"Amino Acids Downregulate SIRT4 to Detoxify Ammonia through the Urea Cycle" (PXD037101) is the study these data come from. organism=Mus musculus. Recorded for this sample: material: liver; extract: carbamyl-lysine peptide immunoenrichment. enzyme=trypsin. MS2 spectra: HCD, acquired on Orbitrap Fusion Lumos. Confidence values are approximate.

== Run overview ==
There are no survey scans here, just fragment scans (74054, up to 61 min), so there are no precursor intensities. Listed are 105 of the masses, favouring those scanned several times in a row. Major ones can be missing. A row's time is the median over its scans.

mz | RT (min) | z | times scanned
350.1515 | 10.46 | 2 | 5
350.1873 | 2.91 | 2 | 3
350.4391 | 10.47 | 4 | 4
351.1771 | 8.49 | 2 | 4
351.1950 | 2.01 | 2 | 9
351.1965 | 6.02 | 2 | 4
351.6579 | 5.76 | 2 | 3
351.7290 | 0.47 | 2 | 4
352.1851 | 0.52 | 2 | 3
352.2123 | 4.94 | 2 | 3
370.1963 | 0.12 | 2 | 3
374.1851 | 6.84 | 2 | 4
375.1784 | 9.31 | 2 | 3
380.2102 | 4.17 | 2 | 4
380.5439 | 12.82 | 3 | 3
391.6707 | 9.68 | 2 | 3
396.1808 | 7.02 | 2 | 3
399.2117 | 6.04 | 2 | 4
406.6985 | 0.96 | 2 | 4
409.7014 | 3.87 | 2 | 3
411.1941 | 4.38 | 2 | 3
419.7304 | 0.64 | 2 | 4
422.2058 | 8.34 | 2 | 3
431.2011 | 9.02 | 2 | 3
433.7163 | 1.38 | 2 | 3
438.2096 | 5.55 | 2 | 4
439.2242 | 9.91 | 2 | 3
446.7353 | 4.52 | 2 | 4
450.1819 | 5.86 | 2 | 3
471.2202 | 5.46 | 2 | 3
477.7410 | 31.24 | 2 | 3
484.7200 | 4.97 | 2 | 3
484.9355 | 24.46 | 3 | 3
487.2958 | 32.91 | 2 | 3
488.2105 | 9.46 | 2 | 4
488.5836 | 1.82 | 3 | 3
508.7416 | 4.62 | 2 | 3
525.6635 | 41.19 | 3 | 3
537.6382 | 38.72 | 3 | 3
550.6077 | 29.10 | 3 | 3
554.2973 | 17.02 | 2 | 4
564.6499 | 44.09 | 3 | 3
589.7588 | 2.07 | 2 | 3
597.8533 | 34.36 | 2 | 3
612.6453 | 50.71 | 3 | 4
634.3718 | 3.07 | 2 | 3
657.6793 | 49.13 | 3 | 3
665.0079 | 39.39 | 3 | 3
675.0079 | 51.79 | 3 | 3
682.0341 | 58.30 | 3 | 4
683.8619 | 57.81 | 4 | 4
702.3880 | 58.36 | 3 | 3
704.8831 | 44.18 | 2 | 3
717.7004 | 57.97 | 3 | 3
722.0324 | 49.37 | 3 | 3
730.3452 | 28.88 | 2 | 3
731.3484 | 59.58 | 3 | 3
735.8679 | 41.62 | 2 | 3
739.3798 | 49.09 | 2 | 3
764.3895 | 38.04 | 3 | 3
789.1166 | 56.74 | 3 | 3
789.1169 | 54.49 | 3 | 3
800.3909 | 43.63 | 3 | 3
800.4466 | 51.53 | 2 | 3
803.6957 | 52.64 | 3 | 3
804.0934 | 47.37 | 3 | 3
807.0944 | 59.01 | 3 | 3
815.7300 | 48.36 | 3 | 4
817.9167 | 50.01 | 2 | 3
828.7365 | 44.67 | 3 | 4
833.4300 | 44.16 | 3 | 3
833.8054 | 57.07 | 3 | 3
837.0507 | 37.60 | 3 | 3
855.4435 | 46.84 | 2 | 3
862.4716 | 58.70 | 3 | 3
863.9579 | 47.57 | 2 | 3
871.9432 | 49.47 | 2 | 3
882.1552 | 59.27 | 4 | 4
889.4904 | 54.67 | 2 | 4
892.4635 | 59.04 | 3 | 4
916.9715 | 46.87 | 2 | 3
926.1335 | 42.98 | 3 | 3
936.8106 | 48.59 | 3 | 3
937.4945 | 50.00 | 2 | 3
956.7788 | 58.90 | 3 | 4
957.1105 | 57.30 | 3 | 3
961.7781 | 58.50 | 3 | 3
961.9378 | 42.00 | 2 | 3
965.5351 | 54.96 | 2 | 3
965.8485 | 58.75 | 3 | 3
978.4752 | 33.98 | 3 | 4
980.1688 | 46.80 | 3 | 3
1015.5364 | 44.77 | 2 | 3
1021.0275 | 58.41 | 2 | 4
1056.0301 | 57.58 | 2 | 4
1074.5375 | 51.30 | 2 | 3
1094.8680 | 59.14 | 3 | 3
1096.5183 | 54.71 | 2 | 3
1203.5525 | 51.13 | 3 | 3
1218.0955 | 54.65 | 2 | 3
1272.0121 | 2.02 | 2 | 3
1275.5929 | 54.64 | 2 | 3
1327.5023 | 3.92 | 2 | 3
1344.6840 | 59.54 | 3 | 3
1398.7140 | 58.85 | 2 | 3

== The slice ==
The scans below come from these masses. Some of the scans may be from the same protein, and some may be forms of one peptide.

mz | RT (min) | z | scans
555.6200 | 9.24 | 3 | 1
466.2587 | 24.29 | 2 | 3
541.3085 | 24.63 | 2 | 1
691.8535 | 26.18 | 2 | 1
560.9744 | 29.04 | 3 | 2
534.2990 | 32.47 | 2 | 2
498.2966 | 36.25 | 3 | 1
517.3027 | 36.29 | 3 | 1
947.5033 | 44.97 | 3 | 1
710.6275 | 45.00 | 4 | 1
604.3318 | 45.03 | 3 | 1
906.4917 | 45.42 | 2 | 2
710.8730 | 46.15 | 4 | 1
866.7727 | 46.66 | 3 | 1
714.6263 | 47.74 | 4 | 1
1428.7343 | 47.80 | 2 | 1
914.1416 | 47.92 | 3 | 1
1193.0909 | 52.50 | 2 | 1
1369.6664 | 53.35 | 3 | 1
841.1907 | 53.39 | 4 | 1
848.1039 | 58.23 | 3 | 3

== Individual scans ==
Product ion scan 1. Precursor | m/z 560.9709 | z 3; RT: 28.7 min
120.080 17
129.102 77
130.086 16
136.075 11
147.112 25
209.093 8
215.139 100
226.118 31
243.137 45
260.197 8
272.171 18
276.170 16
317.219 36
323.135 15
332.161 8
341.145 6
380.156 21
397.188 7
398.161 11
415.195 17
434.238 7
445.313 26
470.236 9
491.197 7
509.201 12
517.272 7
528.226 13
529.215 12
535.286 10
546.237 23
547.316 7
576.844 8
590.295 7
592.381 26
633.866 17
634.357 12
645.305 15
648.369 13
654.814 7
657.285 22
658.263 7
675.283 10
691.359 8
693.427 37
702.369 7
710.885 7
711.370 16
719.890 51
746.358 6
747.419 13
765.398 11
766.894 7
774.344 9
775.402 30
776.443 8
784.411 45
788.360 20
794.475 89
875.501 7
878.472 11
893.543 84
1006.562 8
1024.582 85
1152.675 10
What each peak is:
mz,ion
147.11,y1+
260.20,y2+
317.22,y3+
445.31,y4+
592.38,y5+
693.43,y6+
794.48,y7+
893.54,y8+
1024.58,y9+
1152.68,y10+
576.84,y10++
633.87,y11++
719.89,y13++
784.41,y14++
243.14,b2+
788.36,b7+
129.10,y1-H2O+
130.09,y1-NH3+
710.89,y13-H2O++
775.40,y14-H2O++
215.14,a2+
276.17,internal-FK
332.16,internal-MVT
415.20,internal-GDNK
434.24,internal-TFKG
120.08,imm(F)
Match: LEGDNKMVTTFKGIK
Conf.: almost certain
Other contenders: nothing close
Protein: Fatty acid-binding protein, liver (Fabp1, P12710)

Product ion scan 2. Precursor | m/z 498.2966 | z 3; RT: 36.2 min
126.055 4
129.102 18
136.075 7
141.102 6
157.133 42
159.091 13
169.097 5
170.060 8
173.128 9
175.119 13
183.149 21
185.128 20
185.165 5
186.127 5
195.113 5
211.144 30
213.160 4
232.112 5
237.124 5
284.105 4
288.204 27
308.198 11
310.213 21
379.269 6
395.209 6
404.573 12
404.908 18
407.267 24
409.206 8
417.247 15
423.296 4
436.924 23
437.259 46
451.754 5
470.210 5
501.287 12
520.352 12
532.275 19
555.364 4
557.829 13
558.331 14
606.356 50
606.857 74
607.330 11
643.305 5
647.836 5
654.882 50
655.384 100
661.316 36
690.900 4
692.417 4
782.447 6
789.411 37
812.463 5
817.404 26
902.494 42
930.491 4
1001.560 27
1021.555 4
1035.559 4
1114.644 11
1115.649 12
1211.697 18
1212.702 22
What each peak is:
mz,ion
175.12,y1+
288.20,y2+
417.25,y3+
532.28,y4+
661.32,y5+
789.41,y6+
395.21,y6++
902.49,y7+
451.75,y7++
1001.56,y8+
501.29,y8++
1114.64,y9+
557.83,y9++
1211.70,y10+
606.36,y10++
404.57,y10+++
654.88,y11++
436.92,y11+++
185.13,b2+
643.31,y5-H2O+
157.13,a2+
141.10,internal-AP-CO
169.10,internal-AP
183.15,internal-PL-CO
185.17,internal-LV-CO
195.11,internal-PP
211.14,internal-PL
213.16,internal-LV
308.20,internal-PPL
310.21,internal-PLV
407.27,internal-PPLV
423.30,internal-PLVI
520.35,internal-PPLVI
558.33,y9++ isotope
606.86,y10++ isotope
1115.65,y9+ isotope
1212.70,y10+ isotope
Match: LAPPLVIKEDEIR
Conf.: almost certain
Other contenders: nothing close
Protein: Ornithine aminotransferase, mitochondrial (Oat, P29758)

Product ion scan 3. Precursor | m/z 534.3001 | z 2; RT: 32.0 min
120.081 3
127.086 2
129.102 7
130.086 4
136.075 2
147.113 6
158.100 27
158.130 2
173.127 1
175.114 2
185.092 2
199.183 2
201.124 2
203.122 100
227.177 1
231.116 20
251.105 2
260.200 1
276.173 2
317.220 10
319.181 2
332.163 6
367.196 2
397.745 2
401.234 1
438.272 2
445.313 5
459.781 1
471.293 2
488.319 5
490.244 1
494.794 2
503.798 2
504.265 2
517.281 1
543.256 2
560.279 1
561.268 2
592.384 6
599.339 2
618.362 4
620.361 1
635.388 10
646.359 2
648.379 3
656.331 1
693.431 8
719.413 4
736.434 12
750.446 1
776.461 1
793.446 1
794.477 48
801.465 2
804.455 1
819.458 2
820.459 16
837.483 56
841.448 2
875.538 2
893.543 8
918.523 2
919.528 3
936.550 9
Against scan 1, the neutral mass is about 613.31 Da lighter. Shared peaks include that scan's y1+, y2+ and y3+.
What each peak is:
mz,ion
147.11,y1+
260.20,y2+
317.22,y3+
488.32,y4+
635.39,y5+
736.43,y6+
837.48,y7+
936.55,y8+
231.12,b2+
332.16,b3+
129.10,y1-H2O+
130.09,y1-NH3+
471.29,y4-NH3+
618.36,y5-NH3+
719.41,y6-NH3+
820.46,y7-NH3+
919.53,y8-NH3+
203.12,a2+
173.13,internal-VT-CO
201.12,internal-VT
120.08,imm(F)
Match: MVTTFK[Carbamyl]GIK
Conf.: highly likely
Other contenders: nothing close
Protein: Fatty acid-binding protein, liver (Fabp1, P12710)

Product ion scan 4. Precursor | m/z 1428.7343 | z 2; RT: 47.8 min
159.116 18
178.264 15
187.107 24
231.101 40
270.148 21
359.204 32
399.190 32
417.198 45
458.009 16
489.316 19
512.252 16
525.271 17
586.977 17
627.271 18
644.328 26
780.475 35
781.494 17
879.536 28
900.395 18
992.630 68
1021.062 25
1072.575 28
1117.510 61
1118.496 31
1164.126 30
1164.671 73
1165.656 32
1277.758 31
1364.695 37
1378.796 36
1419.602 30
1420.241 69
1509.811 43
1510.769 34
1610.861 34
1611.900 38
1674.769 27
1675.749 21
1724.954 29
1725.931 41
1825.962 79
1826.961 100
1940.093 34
What each peak is:
mz,ion
489.32,y4+
780.48,y6+
879.54,y7+
992.63,y8+
1164.67,y10+
1277.76,y11+
1378.80,y12+
1725.93,y15+
1826.96,y16+
1021.06,y18++
187.11,b2+
417.20,b4+
644.33,b6+
270.15,b3-H2O+
399.19,b4-H2O+
900.40,b9-NH3+
1674.77,b16-H2O+
1675.75,b16-NH3+
159.12,a2+
1420.24,parent-NH3++
Match: SVTELNGDTITN[Deamidated]TMTLGDIVYKRVSK
Conf.: more likely than not
Other contenders: SVTELN[Deamidated]GDTITNTMTLGDIVYKRVSK [less likely]
These differ only in where the modification sits.
Protein: Fatty acid-binding protein, liver (Fabp1, P12710), if the peptide is right

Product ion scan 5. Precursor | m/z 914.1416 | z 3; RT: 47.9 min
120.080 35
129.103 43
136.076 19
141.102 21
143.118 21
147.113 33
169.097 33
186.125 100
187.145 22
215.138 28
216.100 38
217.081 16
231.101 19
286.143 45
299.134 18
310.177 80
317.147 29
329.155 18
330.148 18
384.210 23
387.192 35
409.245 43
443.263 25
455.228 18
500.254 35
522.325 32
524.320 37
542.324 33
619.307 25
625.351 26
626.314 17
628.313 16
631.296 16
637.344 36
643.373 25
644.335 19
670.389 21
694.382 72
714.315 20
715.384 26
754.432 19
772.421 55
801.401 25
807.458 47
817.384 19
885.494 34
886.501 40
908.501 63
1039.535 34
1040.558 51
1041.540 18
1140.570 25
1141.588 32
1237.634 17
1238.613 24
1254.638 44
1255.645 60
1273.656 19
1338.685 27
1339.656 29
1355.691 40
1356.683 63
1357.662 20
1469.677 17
What each peak is:
mz,ion
147.11,y1+
310.18,y2+
409.25,y3+
522.33,y4+
637.34,y5+
694.38,y6+
807.46,y7+
908.50,y8+
1039.54,y9+
1254.64,y11+
1355.69,y12+
443.26,b4+
542.32,b5+
643.37,b6+
772.42,b7+
885.49,b8+
129.10,y1-H2O+
1237.63,y11-NH3+
619.31,y11-NH3++
1338.69,y12-NH3+
1140.57,y21-H2O++
524.32,b5-H2O+
628.31,b12-NH3++
143.12,a2+
187.15,internal-TI-CO
215.14,internal-TI
216.10,internal-TN
217.08,internal-DT
299.13,internal-TNT-H2O
317.15,internal-TNT
136.08,imm(Y)
1255.65,y11+ isotope
Match: GIK[Carbamidomethyl]SVTELNGDTITNTMTLGDIVYK
Conf.: about even
Other contenders: [Carbamidomethyl]-GIKSVTELNGDTITNTMTLGDIVYK [less likely]
These differ only in where the modification sits.
Protein: Fatty acid-binding protein, liver (Fabp1, P12710), if the peptide is right

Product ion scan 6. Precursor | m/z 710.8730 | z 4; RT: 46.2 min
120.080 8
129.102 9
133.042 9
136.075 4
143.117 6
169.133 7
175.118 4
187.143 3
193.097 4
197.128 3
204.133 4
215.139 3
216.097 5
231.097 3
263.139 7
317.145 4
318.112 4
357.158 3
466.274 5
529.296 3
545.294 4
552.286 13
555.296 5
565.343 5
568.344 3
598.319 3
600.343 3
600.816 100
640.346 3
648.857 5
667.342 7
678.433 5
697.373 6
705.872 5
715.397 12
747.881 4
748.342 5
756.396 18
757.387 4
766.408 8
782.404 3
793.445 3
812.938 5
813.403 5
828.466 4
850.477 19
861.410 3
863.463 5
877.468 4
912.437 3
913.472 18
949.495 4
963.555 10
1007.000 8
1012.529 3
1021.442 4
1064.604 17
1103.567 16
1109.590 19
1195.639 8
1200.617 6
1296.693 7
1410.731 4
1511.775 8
What each peak is:
mz,ion
175.12,y1+
466.27,y3+
565.34,y4+
678.43,y5+
793.45,y6+
850.48,y7+
963.56,y8+
1064.60,y9+
1195.64,y10+
598.32,y10++
1296.69,y11+
648.86,y11++
1410.73,y12+
705.87,y12++
1511.78,y13+
756.40,y13++
812.94,y14++
863.46,y15++
949.50,y17++
1007.00,y18++
715.40,b7+
640.35,y11-NH3++
747.88,y13-NH3++
568.34,b6-H2O+
143.12,a2+
317.15,internal-TNT
136.08,imm(Y)
Match: GIKSVTELN[Deamidated]GDTITNTMTLGDIVYKR
Conf.: almost certain
Other contenders: nothing close
Protein: Fatty acid-binding protein, liver (Fabp1, P12710)

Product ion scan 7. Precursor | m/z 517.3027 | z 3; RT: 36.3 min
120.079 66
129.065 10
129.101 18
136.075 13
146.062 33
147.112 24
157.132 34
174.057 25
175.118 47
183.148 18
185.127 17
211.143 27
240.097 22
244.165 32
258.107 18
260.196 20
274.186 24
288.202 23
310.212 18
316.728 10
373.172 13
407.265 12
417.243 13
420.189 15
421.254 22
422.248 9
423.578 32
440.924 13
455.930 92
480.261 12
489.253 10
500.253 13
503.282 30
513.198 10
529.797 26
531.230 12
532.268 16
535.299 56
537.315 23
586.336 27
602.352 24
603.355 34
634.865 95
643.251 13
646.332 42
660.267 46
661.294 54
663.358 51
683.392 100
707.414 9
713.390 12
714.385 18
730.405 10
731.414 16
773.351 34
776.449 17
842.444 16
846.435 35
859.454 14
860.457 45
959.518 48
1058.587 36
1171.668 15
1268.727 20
Relative to scan 2, the neutral mass is about 57.02 Da heavier. Recurring here: scan 2's b2+, y1+, y2+, y3+ and y4+. Shifted by that mass, divided by the ion's charge: scan 2's y6+ to 846.44, y7+ to 959.52, y7++ to 480.26, y8+ to 1058.59, y8++ to 529.80.
What each peak is:
mz,ion
175.12,y1+
288.20,y2+
417.24,y3+
532.27,y4+
846.44,y6+
959.52,y7+
480.26,y7++
1058.59,y8+
529.80,y8++
1171.67,y9+
586.34,y9++
1268.73,y10+
634.87,y10++
423.58,y10+++
683.39,y11++
455.93,y11+++
185.13,b2+
157.13,a2+
310.21,internal-PLV
407.27,internal-PPLV
Match: LAPPLVIK[Carbamidomethyl]EDEIR
Conf.: more likely than not
Other contenders: nothing close
Protein: Ornithine aminotransferase, mitochondrial (Oat, P29758), if the peptide is right

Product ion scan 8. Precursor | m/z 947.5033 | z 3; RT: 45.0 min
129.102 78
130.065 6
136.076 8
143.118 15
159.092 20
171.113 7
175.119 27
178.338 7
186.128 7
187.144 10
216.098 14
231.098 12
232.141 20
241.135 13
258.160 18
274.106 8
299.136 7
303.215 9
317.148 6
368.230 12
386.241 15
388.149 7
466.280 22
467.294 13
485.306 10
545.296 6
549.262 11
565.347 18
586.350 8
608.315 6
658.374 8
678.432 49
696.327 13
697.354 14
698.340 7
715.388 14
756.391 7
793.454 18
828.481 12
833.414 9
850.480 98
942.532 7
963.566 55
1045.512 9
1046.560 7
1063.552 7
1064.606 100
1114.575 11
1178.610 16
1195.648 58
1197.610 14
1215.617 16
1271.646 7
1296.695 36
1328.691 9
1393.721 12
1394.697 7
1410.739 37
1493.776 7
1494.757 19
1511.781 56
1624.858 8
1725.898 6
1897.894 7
What each peak is:
mz,ion
175.12,y1+
303.22,y2+
466.28,y3+
565.35,y4+
678.43,y5+
793.45,y6+
850.48,y7+
963.57,y8+
1064.61,y9+
1195.65,y10+
1296.70,y11+
1410.74,y12+
1511.78,y13+
756.39,y13++
1624.86,y14+
1725.90,y15+
171.11,b2+
386.24,b4+
485.31,b5+
586.35,b6+
715.39,b7+
828.48,b8+
942.53,b9+
1114.58,b11+
1215.62,b12+
608.32,b12++
1328.69,b13+
1178.61,y10-NH3+
1393.72,y12-NH3+
697.35,y12-NH3++
1493.78,y13-H2O+
1494.76,y13-NH3+
368.23,b4-H2O+
467.29,b5-H2O+
1197.61,b12-H2O+
143.12,a2+
216.10,internal-TN
231.10,internal-TE
299.14,internal-TNT-H2O
317.15,internal-TNT
136.08,imm(Y)
Match: GIKSVTELNGDTITNTMTLGDIVYKR isolated at M+1
Conf.: almost certain
Other contenders: nothing close
Protein: Fatty acid-binding protein, liver (Fabp1, P12710)

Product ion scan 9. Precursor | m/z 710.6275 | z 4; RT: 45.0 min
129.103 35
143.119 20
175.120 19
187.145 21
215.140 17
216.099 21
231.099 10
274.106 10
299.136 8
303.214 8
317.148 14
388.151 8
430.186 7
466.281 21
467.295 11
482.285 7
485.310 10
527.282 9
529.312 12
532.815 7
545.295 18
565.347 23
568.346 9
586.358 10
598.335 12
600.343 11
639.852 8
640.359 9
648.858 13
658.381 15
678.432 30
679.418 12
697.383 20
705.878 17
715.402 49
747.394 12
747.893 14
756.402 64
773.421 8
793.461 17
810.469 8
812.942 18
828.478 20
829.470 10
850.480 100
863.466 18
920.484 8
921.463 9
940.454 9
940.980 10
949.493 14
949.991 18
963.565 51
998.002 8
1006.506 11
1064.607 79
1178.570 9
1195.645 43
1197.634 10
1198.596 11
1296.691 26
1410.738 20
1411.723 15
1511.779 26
Compared with scan 6, the neutral mass is about 0.98 Da lighter. Shared peaks include that scan's y11++, y12+, y12++, y13+, y13++, y14++, y15++ and y17++. Shifted by that mass, divided by the ion's charge: that scan's y18++ to 1006.51.
What each peak is:
mz,ion
175.12,y1+
303.21,y2+
466.28,y3+
565.35,y4+
678.43,y5+
793.46,y6+
850.48,y7+
963.57,y8+
482.29,y8++
1064.61,y9+
532.82,y9++
1195.65,y10+
598.34,y10++
1296.69,y11+
648.86,y11++
1410.74,y12+
705.88,y12++
1511.78,y13+
756.40,y13++
812.94,y14++
863.47,y15++
949.49,y17++
1006.51,y18++
485.31,b5+
586.36,b6+
715.40,b7+
828.48,b8+
639.85,y11-H2O++
747.39,y13-H2O++
747.89,y13-NH3++
940.98,y17-NH3++
998.00,y18-NH3++
467.30,b5-H2O+
568.35,b6-H2O+
697.38,b7-H2O+
810.47,b8-H2O+
1197.63,b12-H2O+
1198.60,b12-NH3+
143.12,a2+
187.15,internal-TI-CO
215.14,internal-TI
216.10,internal-TN
231.10,internal-TE
274.11,internal-GDT
299.14,internal-TNT-H2O
317.15,internal-TNT
388.15,internal-NGDT
640.36,y11-H2O++ isotope
949.99,y17++ isotope
Match: GIKSVTELNGDTITNTMTLGDIVYKR
Conf.: almost certain
Other contenders: nothing close
Protein: Fatty acid-binding protein, liver (Fabp1, P12710)

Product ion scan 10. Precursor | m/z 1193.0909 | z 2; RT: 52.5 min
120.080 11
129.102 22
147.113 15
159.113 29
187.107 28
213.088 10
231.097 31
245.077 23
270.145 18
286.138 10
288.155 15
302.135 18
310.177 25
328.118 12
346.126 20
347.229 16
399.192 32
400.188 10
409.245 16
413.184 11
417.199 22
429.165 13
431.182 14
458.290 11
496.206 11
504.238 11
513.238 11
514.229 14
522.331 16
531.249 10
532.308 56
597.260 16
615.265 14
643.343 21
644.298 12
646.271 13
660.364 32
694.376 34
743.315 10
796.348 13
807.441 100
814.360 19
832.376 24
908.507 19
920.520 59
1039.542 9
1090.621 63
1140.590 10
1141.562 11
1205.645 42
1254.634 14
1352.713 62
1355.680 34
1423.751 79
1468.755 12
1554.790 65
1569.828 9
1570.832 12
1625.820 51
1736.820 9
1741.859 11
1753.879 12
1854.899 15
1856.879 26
What each peak is:
mz,ion
147.11,y1+
310.18,y2+
409.25,y3+
522.33,y4+
694.38,y6+
908.51,y8+
1039.54,y9+
1140.59,y10+
1254.63,y11+
1355.68,y12+
1468.76,y13+
1569.83,y14+
1741.86,y16+
187.11,b2+
288.16,b3+
417.20,b4+
129.10,y1-H2O+
270.15,b3-H2O+
399.19,b4-H2O+
159.11,a2+
286.14,internal-LGD
1570.83,y14+ isotope
Match: SVTELNGDTITNTMTLGDIVYK
Conf.: almost certain
Other contenders: nothing close
Protein: Fatty acid-binding protein, liver (Fabp1, P12710)
Probable co-eluting peptide: SVDETTQAMAFDGIIFQGQSLK (2+, m/z 1193.59): b3+ 302.14, y3+ 347.23, y5+ 532.31, y6+ 660.36, y8+ 920.52, y10+ 1090.62, y11+ 1205.65, y12+ 1352.71, y13+ 1423.75, y14+ 1554.79, y16+ 1753.88

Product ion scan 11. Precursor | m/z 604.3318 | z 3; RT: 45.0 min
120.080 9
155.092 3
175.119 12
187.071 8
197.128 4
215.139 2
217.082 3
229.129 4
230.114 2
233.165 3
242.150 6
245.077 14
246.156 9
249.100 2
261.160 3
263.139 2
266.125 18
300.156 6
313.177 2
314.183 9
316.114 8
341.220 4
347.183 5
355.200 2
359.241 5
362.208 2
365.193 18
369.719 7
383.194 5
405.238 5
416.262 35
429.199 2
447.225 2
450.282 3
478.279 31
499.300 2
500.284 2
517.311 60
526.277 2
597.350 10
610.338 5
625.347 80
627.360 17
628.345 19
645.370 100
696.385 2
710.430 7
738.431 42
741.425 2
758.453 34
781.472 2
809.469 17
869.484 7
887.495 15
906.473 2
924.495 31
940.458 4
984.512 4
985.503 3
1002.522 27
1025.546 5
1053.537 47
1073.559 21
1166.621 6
What each peak is:
mz,ion
175.12,y1+
246.16,y2+
359.24,y3+
416.26,y4+
517.31,y5+
645.37,y6+
758.45,y7+
887.50,y8+
1002.52,y9+
1073.56,y10+
266.13,b2+
365.19,b3+
478.28,b4+
625.35,b5+
313.18,b5++
738.43,b6+
369.72,b6++
809.47,b7+
405.24,b7++
924.50,b8+
1053.54,b9+
1166.62,b10+
229.13,y2-NH3+
499.30,y5-H2O+
500.28,y5-NH3+
627.36,y6-H2O+
628.35,y6-NH3+
314.18,y6-H2O++
741.43,y7-NH3+
869.48,y8-H2O+
984.51,y9-H2O+
985.50,y9-NH3+
249.10,b2-NH3+
347.18,b3-H2O+
450.28,a4+
597.35,a5+
781.47,a7+
1025.55,a9+
187.07,internal-AD
217.08,internal-DE-CO
230.11,internal-QT
233.17,internal-LF-CO
242.15,internal-IQ
245.08,internal-DE
261.16,internal-LF
300.16,internal-IAD
316.11,internal-ADE
341.22,internal-QVL
429.20,internal-IADE
447.23,internal-FIAD
120.08,imm(F)
Match: HQVLFIADEIQTGLAR
Conf.: almost certain
Other contenders: nothing close
Protein: Ornithine aminotransferase, mitochondrial (Oat, P29758)

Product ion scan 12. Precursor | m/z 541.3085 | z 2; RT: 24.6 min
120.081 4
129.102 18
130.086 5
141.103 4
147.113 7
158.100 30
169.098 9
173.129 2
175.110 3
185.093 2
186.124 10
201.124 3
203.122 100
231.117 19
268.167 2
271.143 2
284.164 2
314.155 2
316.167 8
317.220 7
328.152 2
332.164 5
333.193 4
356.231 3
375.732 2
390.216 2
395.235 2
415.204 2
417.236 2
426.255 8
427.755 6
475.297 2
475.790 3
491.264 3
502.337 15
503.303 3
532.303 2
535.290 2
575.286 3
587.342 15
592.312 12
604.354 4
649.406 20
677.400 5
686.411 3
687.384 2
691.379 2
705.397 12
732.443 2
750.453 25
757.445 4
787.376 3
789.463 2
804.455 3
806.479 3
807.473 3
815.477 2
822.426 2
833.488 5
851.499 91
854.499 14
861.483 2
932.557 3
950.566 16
Compared with scan 3, the neutral mass is about 14.02 Da heavier. Recurring here: scan 3's b2+, b3+, y1+ and y3+. Shifted by that mass: scan 3's y4+ to 502.34, y5+ to 649.41, y6+ to 750.45, y7+ to 851.50, y8+ to 950.57.
What each peak is:
mz,ion
147.11,y1+
317.22,y3+
502.34,y4+
649.41,y5+
750.45,y6+
375.73,y6++
851.50,y7+
426.26,y7++
950.57,y8+
475.79,y8++
231.12,b2+
332.16,b3+
822.43,b7+
129.10,y1-H2O+
130.09,y1-NH3+
732.44,y6-H2O+
833.49,y7-H2O+
932.56,y8-H2O+
314.16,b3-H2O+
415.20,b4-H2O+
203.12,a2+
532.30,parent-H2O++
173.13,internal-VT-CO
201.12,internal-VT
333.19,internal-FK[Carbamidomethyl]
356.23,internal-K[Carbamidomethyl]GI
390.22,internal-FK[Carbamidomethyl]G
491.26,internal-TFK[Carbamidomethyl]G
503.30,internal-FK[Carbamidomethyl]GI
535.29,internal-TTFK[Carbamidomethyl]
120.08,imm(F)
Match: MVTTFK[Carbamidomethyl]GIK
Conf.: highly likely
Other contenders: nothing close
Protein: Fatty acid-binding protein, liver (Fabp1, P12710)

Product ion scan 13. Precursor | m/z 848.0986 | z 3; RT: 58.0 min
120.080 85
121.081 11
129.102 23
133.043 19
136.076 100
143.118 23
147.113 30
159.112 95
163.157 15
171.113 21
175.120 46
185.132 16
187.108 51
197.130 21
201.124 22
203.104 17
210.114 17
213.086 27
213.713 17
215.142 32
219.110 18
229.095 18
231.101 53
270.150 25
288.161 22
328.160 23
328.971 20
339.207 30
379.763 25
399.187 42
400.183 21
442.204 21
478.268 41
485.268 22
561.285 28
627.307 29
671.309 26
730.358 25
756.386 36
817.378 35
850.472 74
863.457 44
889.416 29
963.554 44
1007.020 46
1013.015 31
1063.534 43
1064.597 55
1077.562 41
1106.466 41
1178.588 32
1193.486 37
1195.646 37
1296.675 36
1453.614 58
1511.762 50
Against scan 6, the neutral mass is about 298.19 Da lighter. Recurring here: that scan's y8+, y9+, y10+, y11+, y13+, y13++, y15++ and y18++.
What each peak is:
mz,ion
175.12,y1+
850.47,y7+
963.55,y8+
1064.60,y9+
1195.65,y10+
1296.68,y11+
1511.76,y13+
756.39,y13++
863.46,y15++
1007.02,y18++
1063.53,y19++
1178.59,y21++
187.11,b2+
288.16,b3+
270.15,b3-H2O+
399.19,b4-H2O+
627.31,b6-H2O+
159.11,a2+
143.12,internal-LG-CO
171.11,internal-LG
201.12,internal-VT
136.08,imm(Y)
Match: SVTELN[Deamidated]GDTITNTMTLGDIVYKR
Conf.: highly likely
Other contenders: nothing close
Protein: Fatty acid-binding protein, liver (Fabp1, P12710)

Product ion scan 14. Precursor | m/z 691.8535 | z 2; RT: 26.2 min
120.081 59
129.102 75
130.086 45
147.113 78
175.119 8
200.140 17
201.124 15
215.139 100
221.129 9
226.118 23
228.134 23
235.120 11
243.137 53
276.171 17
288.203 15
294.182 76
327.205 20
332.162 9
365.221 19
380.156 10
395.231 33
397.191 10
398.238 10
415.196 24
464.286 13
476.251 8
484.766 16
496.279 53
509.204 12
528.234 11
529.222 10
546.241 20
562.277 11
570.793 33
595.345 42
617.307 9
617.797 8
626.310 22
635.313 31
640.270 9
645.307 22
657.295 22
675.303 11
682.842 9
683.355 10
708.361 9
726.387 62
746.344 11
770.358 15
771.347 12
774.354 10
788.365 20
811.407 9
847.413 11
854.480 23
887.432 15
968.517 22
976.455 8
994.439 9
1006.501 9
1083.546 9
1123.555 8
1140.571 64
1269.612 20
Relative to scan 1, the neutral mass is about 298.20 Da lighter. The peaks in common include that scan's b2+, b7+ and y1+. Moved by the same mass: scan 1's y5+ to 294.18 (y2+ here), y6+ to 395.23 (y3+ here), y7+ to 496.28 (y4+ here), y8+ to 595.35 (y5+ here), y9+ to 726.39 (y6+ here).
What each peak is:
mz,ion
147.11,y1+
294.18,y2+
395.23,y3+
496.28,y4+
595.35,y5+
726.39,y6+
854.48,y7+
968.52,y8+
484.77,y8++
1083.55,y9+
1140.57,y10+
570.79,y10++
1269.61,y11+
635.31,y11++
243.14,b2+
529.22,b5+
788.37,b7+
887.43,b8+
129.10,y1-H2O+
130.09,y1-NH3+
276.17,y2-H2O+
476.25,y8-NH3++
1123.56,y10-NH3+
562.28,y10-NH3++
626.31,y11-H2O++
770.36,b7-H2O+
771.35,b7-NH3+
215.14,a2+
682.84,parent-H2O++
201.12,internal-VT
332.16,internal-MVT
415.20,internal-GDNK
120.08,imm(F)
Match: LEGDNKMVTTFK
Conf.: almost certain
Other contenders: nothing close
Protein: Fatty acid-binding protein, liver (Fabp1, P12710)

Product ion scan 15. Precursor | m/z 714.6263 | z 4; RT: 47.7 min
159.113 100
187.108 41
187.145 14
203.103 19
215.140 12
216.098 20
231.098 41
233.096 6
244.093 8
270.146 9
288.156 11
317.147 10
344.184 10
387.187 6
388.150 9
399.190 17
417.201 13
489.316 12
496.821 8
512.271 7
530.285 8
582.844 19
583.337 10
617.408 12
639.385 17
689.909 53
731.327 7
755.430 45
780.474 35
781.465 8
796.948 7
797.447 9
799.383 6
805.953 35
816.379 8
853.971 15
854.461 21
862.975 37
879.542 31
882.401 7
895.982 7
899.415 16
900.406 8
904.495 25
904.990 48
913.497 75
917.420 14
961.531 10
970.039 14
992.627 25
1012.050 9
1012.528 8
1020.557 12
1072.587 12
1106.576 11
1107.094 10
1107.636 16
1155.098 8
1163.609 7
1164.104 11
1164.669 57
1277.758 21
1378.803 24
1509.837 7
Against scan 10, this peptide measures about 470.31 Da heavier. Shared peaks include that scan's b2+, b3+ and b4+. Moved by the same mass: scan 10's y1+ to 617.41 (y5+ here), y2+ to 780.47 (y6+ here), y3+ to 879.54 (y7+ here), y4+ to 992.63 (y8+ here), y6+ to 1164.67 (y10+ here).
What each peak is:
mz,ion
489.32,y4+
617.41,y5+
780.47,y6+
879.54,y7+
992.63,y8+
496.82,y8++
1164.67,y10+
582.84,y10++
1277.76,y11+
639.39,y11++
1378.80,y12+
689.91,y12++
1509.84,y13+
755.43,y13++
805.95,y14++
862.98,y15++
913.50,y16++
970.04,y17++
1020.56,y18++
1106.58,y20++
1163.61,y21++
187.11,b2+
288.16,b3+
417.20,b4+
530.29,b5+
816.38,b8+
917.42,b9+
796.95,y14-H2O++
797.45,y14-NH3++
853.97,y15-H2O++
854.46,y15-NH3++
904.50,y16-H2O++
904.99,y16-NH3++
961.53,y17-NH3++
1012.05,y18-NH3++
1155.10,y21-NH3++
270.15,b3-H2O+
399.19,b4-H2O+
512.27,b5-H2O+
899.42,b9-H2O+
900.41,b9-NH3+
159.11,a2+
187.15,internal-TI-CO
203.10,internal-TE-CO
215.14,internal-TI
216.10,internal-TN
231.10,internal-TE
233.10,internal-TM
317.15,internal-TNT
344.18,internal-TEL
387.19,internal-GDTI
388.15,internal-NGDT
1164.10,y21++ isotope
Match: SVTELNGDTITNTMTLGDIVYKRVSK
Conf.: almost certain
Other contenders: nothing close
Protein: Fatty acid-binding protein, liver (Fabp1, P12710)

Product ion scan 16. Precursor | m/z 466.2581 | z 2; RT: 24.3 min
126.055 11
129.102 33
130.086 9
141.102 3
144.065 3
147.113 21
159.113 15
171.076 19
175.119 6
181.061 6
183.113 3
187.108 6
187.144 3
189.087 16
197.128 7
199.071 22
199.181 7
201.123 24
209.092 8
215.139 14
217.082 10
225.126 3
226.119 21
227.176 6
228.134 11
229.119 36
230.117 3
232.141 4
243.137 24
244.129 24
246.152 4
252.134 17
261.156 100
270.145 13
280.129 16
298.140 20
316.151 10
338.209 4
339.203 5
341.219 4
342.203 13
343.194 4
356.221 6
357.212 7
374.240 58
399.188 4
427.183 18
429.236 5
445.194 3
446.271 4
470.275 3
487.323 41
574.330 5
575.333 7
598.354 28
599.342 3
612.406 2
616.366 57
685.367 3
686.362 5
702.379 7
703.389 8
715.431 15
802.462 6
What each peak is:
mz,ion
147.11,y1+
261.16,y2+
374.24,y3+
487.32,y4+
616.37,y5+
715.43,y6+
802.46,y7+
217.08,b2+
316.15,b3+
445.19,b4+
129.10,y1-H2O+
130.09,y1-NH3+
244.13,y2-NH3+
357.21,y3-NH3+
598.35,y5-H2O+
599.34,y5-NH3+
199.07,b2-H2O+
298.14,b3-H2O+
427.18,b4-H2O+
189.09,a2+
159.11,internal-SV-CO
187.11,internal-SV
199.18,internal-II-CO
201.12,internal-VE-CO
227.18,internal-II
228.13,internal-IN
229.12,internal-VE
338.21,internal-EII-H2O
341.22,internal-IIN
342.20,internal-VEI
356.22,internal-EII
429.24,internal-SVEI
Match: ESVEIINK
Conf.: almost certain
Other contenders: nothing close
Protein: Ornithine aminotransferase, mitochondrial (Oat, P29758)

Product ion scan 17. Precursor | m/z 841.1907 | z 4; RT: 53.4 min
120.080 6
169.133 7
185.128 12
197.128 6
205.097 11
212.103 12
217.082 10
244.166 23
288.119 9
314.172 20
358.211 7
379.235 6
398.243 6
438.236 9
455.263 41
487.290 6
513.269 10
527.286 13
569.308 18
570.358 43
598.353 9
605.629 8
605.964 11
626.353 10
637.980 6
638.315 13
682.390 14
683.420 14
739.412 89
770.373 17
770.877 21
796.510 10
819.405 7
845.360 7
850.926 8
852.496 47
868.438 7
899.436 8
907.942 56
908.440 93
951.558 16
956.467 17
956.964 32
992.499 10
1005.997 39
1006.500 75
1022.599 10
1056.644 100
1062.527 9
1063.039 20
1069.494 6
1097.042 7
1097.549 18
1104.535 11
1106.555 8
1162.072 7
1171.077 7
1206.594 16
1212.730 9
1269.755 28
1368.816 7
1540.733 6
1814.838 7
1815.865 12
What each peak is:
mz,ion
244.17,y2+
358.21,y3+
455.26,y4+
569.31,y5+
682.39,y6+
739.41,y7+
852.50,y8+
951.56,y9+
1022.60,y10+
205.10,b2+
907.94,b16++
605.63,b16+++
956.47,b17++
637.98,b17+++
1006.00,b18++
1062.53,b19++
438.24,y4-NH3+
899.44,b16-NH3++
1097.04,b20-H2O++
1097.55,b20-NH3++
1162.07,b21-NH3++
288.12,internal-SEA
398.24,internal-LGLN
120.08,imm(F)
605.96,b16+++ isotope
638.32,b17+++ isotope
908.44,b16++ isotope
956.96,b17++ isotope
1006.50,b18++ isotope
Match: FGAPLFLSHPHFYNADPVLSEAVLGLNPNPK
Conf.: highly likely
Other contenders: nothing close
Protein: Scavenger receptor class B member 1 (Scarb1, Q61009)
Probable co-eluting peptide: IAEVGGVPYLLPLVNK (2+, m/z 841.50): b2+ 185.13, b3+ 314.17, b6+ 527.29, y5+ 570.36, b7+ 626.35, y9+ 1056.64, y12+ 1269.76

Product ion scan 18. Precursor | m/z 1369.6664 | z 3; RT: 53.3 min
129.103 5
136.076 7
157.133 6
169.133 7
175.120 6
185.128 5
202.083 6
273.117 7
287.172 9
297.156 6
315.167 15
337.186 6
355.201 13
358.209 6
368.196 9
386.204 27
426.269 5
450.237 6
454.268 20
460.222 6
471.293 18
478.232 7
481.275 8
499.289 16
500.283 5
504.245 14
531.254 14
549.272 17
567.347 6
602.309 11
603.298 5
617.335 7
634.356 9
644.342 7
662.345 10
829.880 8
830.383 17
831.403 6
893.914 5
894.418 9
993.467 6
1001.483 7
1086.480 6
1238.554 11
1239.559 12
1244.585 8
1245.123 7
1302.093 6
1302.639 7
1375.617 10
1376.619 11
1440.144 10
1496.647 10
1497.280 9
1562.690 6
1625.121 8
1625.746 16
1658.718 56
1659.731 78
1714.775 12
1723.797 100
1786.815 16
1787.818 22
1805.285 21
What each peak is:
mz,ion
175.12,y1+
602.31,y5+
830.38,y8+
993.47,y9+
1238.55,y12+
1375.62,y13+
1658.72,y16+
829.88,y16++
1786.82,y17+
893.91,y17++
185.13,b2+
386.20,b5+
499.29,b6+
662.35,b7+
368.20,b5-H2O+
481.28,b6-H2O+
644.34,b7-H2O+
157.13,a2+
358.21,a5+
471.29,a6+
634.36,a7+
202.08,internal-SGG
315.17,internal-LSGG
454.27,internal-PVSAV
567.35,internal-PVSAVL
136.08,imm(Y)
894.42,y17++ isotope
1239.56,y12+ isotope
1376.62,y13+ isotope
1659.73,y16+ isotope
1787.82,y17+ isotope
Match: ALSGGLYPVSAVLC[Carbamidomethyl]DDEIMLTIKPGEHGSTYGGNPLGC[Carbamidomethyl]R isolated at M+2
Conf.: highly likely
Other contenders: nothing close
Protein: Ornithine aminotransferase, mitochondrial (Oat, P29758)

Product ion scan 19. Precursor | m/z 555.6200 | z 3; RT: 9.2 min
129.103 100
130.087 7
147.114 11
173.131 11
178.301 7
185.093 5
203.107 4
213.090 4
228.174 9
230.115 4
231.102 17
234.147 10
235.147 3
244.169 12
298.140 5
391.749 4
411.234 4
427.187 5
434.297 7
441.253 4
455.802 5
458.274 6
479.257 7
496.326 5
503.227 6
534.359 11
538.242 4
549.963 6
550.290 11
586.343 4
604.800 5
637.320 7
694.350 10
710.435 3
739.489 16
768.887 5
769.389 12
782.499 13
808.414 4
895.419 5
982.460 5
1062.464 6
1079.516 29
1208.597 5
What each peak is:
mz,ion
147.11,y1+
234.15,y2+
479.26,y5+
550.29,y6+
637.32,y7+
694.35,y8+
895.42,y10+
982.46,y11+
1079.52,y12+
768.89,y16++
458.27,b4+
129.10,y1-H2O+
130.09,y1-NH3+
1062.46,y12-NH3+
Match: KTEVKPSSNGSASSASK
Conf.: almost certain
Other contenders: nothing close
Protein: Trimeric intracellular cation channel type B (Tmem38b, Q9DAV9)

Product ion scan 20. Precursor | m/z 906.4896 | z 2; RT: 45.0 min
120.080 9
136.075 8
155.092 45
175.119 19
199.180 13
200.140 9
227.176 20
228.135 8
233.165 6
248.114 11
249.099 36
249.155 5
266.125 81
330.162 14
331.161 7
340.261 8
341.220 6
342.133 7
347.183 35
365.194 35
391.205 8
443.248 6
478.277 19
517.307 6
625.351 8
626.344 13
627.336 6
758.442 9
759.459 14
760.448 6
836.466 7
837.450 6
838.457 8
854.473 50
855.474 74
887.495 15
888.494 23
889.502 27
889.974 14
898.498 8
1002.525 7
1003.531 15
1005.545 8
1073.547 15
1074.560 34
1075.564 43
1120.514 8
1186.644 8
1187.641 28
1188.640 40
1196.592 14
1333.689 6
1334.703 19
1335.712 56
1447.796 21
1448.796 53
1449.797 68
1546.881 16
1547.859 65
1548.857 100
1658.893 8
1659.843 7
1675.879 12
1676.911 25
Against scan 11, this peptide measures about 0.99 Da heavier. The peaks in common include scan 11's b2+, b3+, b4+, b5+, y1+ and y5+. Shifted by that mass: that scan's y8+ to 888.49, y9+ to 1003.53, y10+ to 1074.56.
What each peak is:
mz,ion
175.12,y1+
517.31,y5+
888.49,y8+
1003.53,y9+
1074.56,y10+
1187.64,y11+
1334.70,y12+
1447.80,y13+
1546.88,y14+
266.13,b2+
365.19,b3+
478.28,b4+
625.35,b5+
248.11,b2-H2O+
249.10,b2-NH3+
347.18,b3-H2O+
341.22,internal-QVL
120.08,imm(F)
1075.56,y10+ isotope
1188.64,y11+ isotope
Match: HQVLFIADEIQ[Deamidated]TGLAR
Conf.: about even
Other contenders: nothing close
Protein: Ornithine aminotransferase, mitochondrial (Oat, P29758), if the peptide is right

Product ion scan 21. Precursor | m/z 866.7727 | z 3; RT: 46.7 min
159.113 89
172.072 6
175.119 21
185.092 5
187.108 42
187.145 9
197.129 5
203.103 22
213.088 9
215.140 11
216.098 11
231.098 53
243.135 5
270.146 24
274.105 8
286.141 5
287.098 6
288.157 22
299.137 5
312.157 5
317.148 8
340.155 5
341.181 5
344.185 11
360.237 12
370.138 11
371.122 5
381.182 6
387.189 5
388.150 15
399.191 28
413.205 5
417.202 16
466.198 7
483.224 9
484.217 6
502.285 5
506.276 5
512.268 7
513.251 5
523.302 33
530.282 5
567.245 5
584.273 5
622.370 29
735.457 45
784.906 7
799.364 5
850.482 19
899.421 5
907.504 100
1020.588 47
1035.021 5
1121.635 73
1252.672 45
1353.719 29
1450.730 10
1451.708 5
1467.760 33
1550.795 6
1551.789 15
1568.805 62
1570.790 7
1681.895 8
Relative to scan 13, this peptide measures about 56.02 Da heavier. Recurring here: that scan's b2+, b3+ and y1+. Shifted by that mass, divided by the ion's charge: scan 13's y18++ to 1035.02.
What each peak is:
mz,ion
175.12,y1+
360.24,y2+
523.30,y3+
622.37,y4+
735.46,y5+
850.48,y6+
907.50,y7+
1020.59,y8+
1121.64,y9+
1252.67,y10+
1353.72,y11+
1467.76,y12+
1568.81,y13+
784.91,y13++
1681.90,y14+
1035.02,y18++
187.11,b2+
288.16,b3+
417.20,b4+
530.28,b5+
506.28,y3-NH3+
502.29,y8-NH3++
1450.73,y12-NH3+
1550.80,y13-H2O+
1551.79,y13-NH3+
270.15,b3-H2O+
399.19,b4-H2O+
512.27,b5-H2O+
899.42,b9-H2O+
159.11,a2+
172.07,internal-NG
187.15,internal-TI-CO
197.13,internal-TI-H2O
203.10,internal-TE-CO
213.09,internal-TE-H2O
215.14,internal-TI
216.10,internal-TN
231.10,internal-TE
243.14,internal-EL
274.11,internal-GDT
286.14,internal-LGD
287.10,internal-NGD
299.14,internal-TNT-H2O
317.15,internal-TNT
344.19,internal-TEL
387.19,internal-GDTI
388.15,internal-NGDT
Match: SVTELNGDTITNTMTLGDIVYK[Carbamidomethyl]R
Conf.: highly likely
Other contenders: nothing close
Protein: Fatty acid-binding protein, liver (Fabp1, P12710)

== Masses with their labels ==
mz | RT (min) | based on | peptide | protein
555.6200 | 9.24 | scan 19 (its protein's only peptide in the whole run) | KTEVKPSSNGSASSASK | Tmem38b (rests on one peptide)
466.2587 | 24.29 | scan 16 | ESVEIINK | Oat
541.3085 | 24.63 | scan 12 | MVTTFK[Carbamidomethyl]GIK | Fabp1
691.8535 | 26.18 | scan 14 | LEGDNKMVTTFK | Fabp1
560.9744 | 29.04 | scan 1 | LEGDNKMVTTFKGIK | Fabp1
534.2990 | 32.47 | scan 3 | MVTTFK[Carbamyl]GIK | Fabp1
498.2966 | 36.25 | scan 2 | LAPPLVIKEDEIR | Oat
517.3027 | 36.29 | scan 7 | LAPPLVIK[Carbamidomethyl]EDEIR (uncertain) | Oat, if the peptide is right
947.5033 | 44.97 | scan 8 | GIKSVTELNGDTITNTMTLGDIVYKR isolated at M+1 | Fabp1
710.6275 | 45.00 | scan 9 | GIKSVTELNGDTITNTMTLGDIVYKR | Fabp1
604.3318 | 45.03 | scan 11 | HQVLFIADEIQTGLAR | Oat
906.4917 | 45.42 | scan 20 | HQVLFIADEIQ[Deamidated]TGLAR (uncertain) | Oat, if the peptide is right
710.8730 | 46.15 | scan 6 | GIKSVTELN[Deamidated]GDTITNTMTLGDIVYKR | Fabp1
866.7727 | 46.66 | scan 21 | SVTELNGDTITNTMTLGDIVYK[Carbamidomethyl]R | Fabp1
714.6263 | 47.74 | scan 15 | SVTELNGDTITNTMTLGDIVYKRVSK | Fabp1
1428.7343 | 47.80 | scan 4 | SVTELNGDTITN[Deamidated]TMTLGDIVYKRVSK (uncertain) | Fabp1, if the peptide is right
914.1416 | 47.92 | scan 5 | GIK[Carbamidomethyl]SVTELNGDTITNTMTLGDIVYK (uncertain) | Fabp1, if the peptide is right
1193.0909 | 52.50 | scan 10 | SVTELNGDTITNTMTLGDIVYK | Fabp1
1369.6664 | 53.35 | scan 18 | ALSGGLYPVSAVLC[Carbamidomethyl]DDEIMLTIKPGEHGSTYGGNPLGC[Carbamidomethyl]R isolated at M+2 | Oat
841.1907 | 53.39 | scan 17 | FGAPLFLSHPHFYNADPVLSEAVLGLNPNPK | Scarb1
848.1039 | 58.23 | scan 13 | SVTELN[Deamidated]GDTITNTMTLGDIVYKR | Fabp1

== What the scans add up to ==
- Scans 1, 3, 6, 8, 9, 10, 12, 13, 14, 15 and 21: 7 peptides of Fatty acid-binding protein, liver (Fabp1, P12710). These scans cover residues 85-125 of its 127 residues. Scans 4 and 5 may belong here too.
- Scans 2, 11, 16 and 18: 4 peptides of Ornithine aminotransferase, mitochondrial (Oat, P29758). These scans cover residues 256-271, 293-331 and 414-434 of its 439 residues. Scans 7 and 20 may belong here too.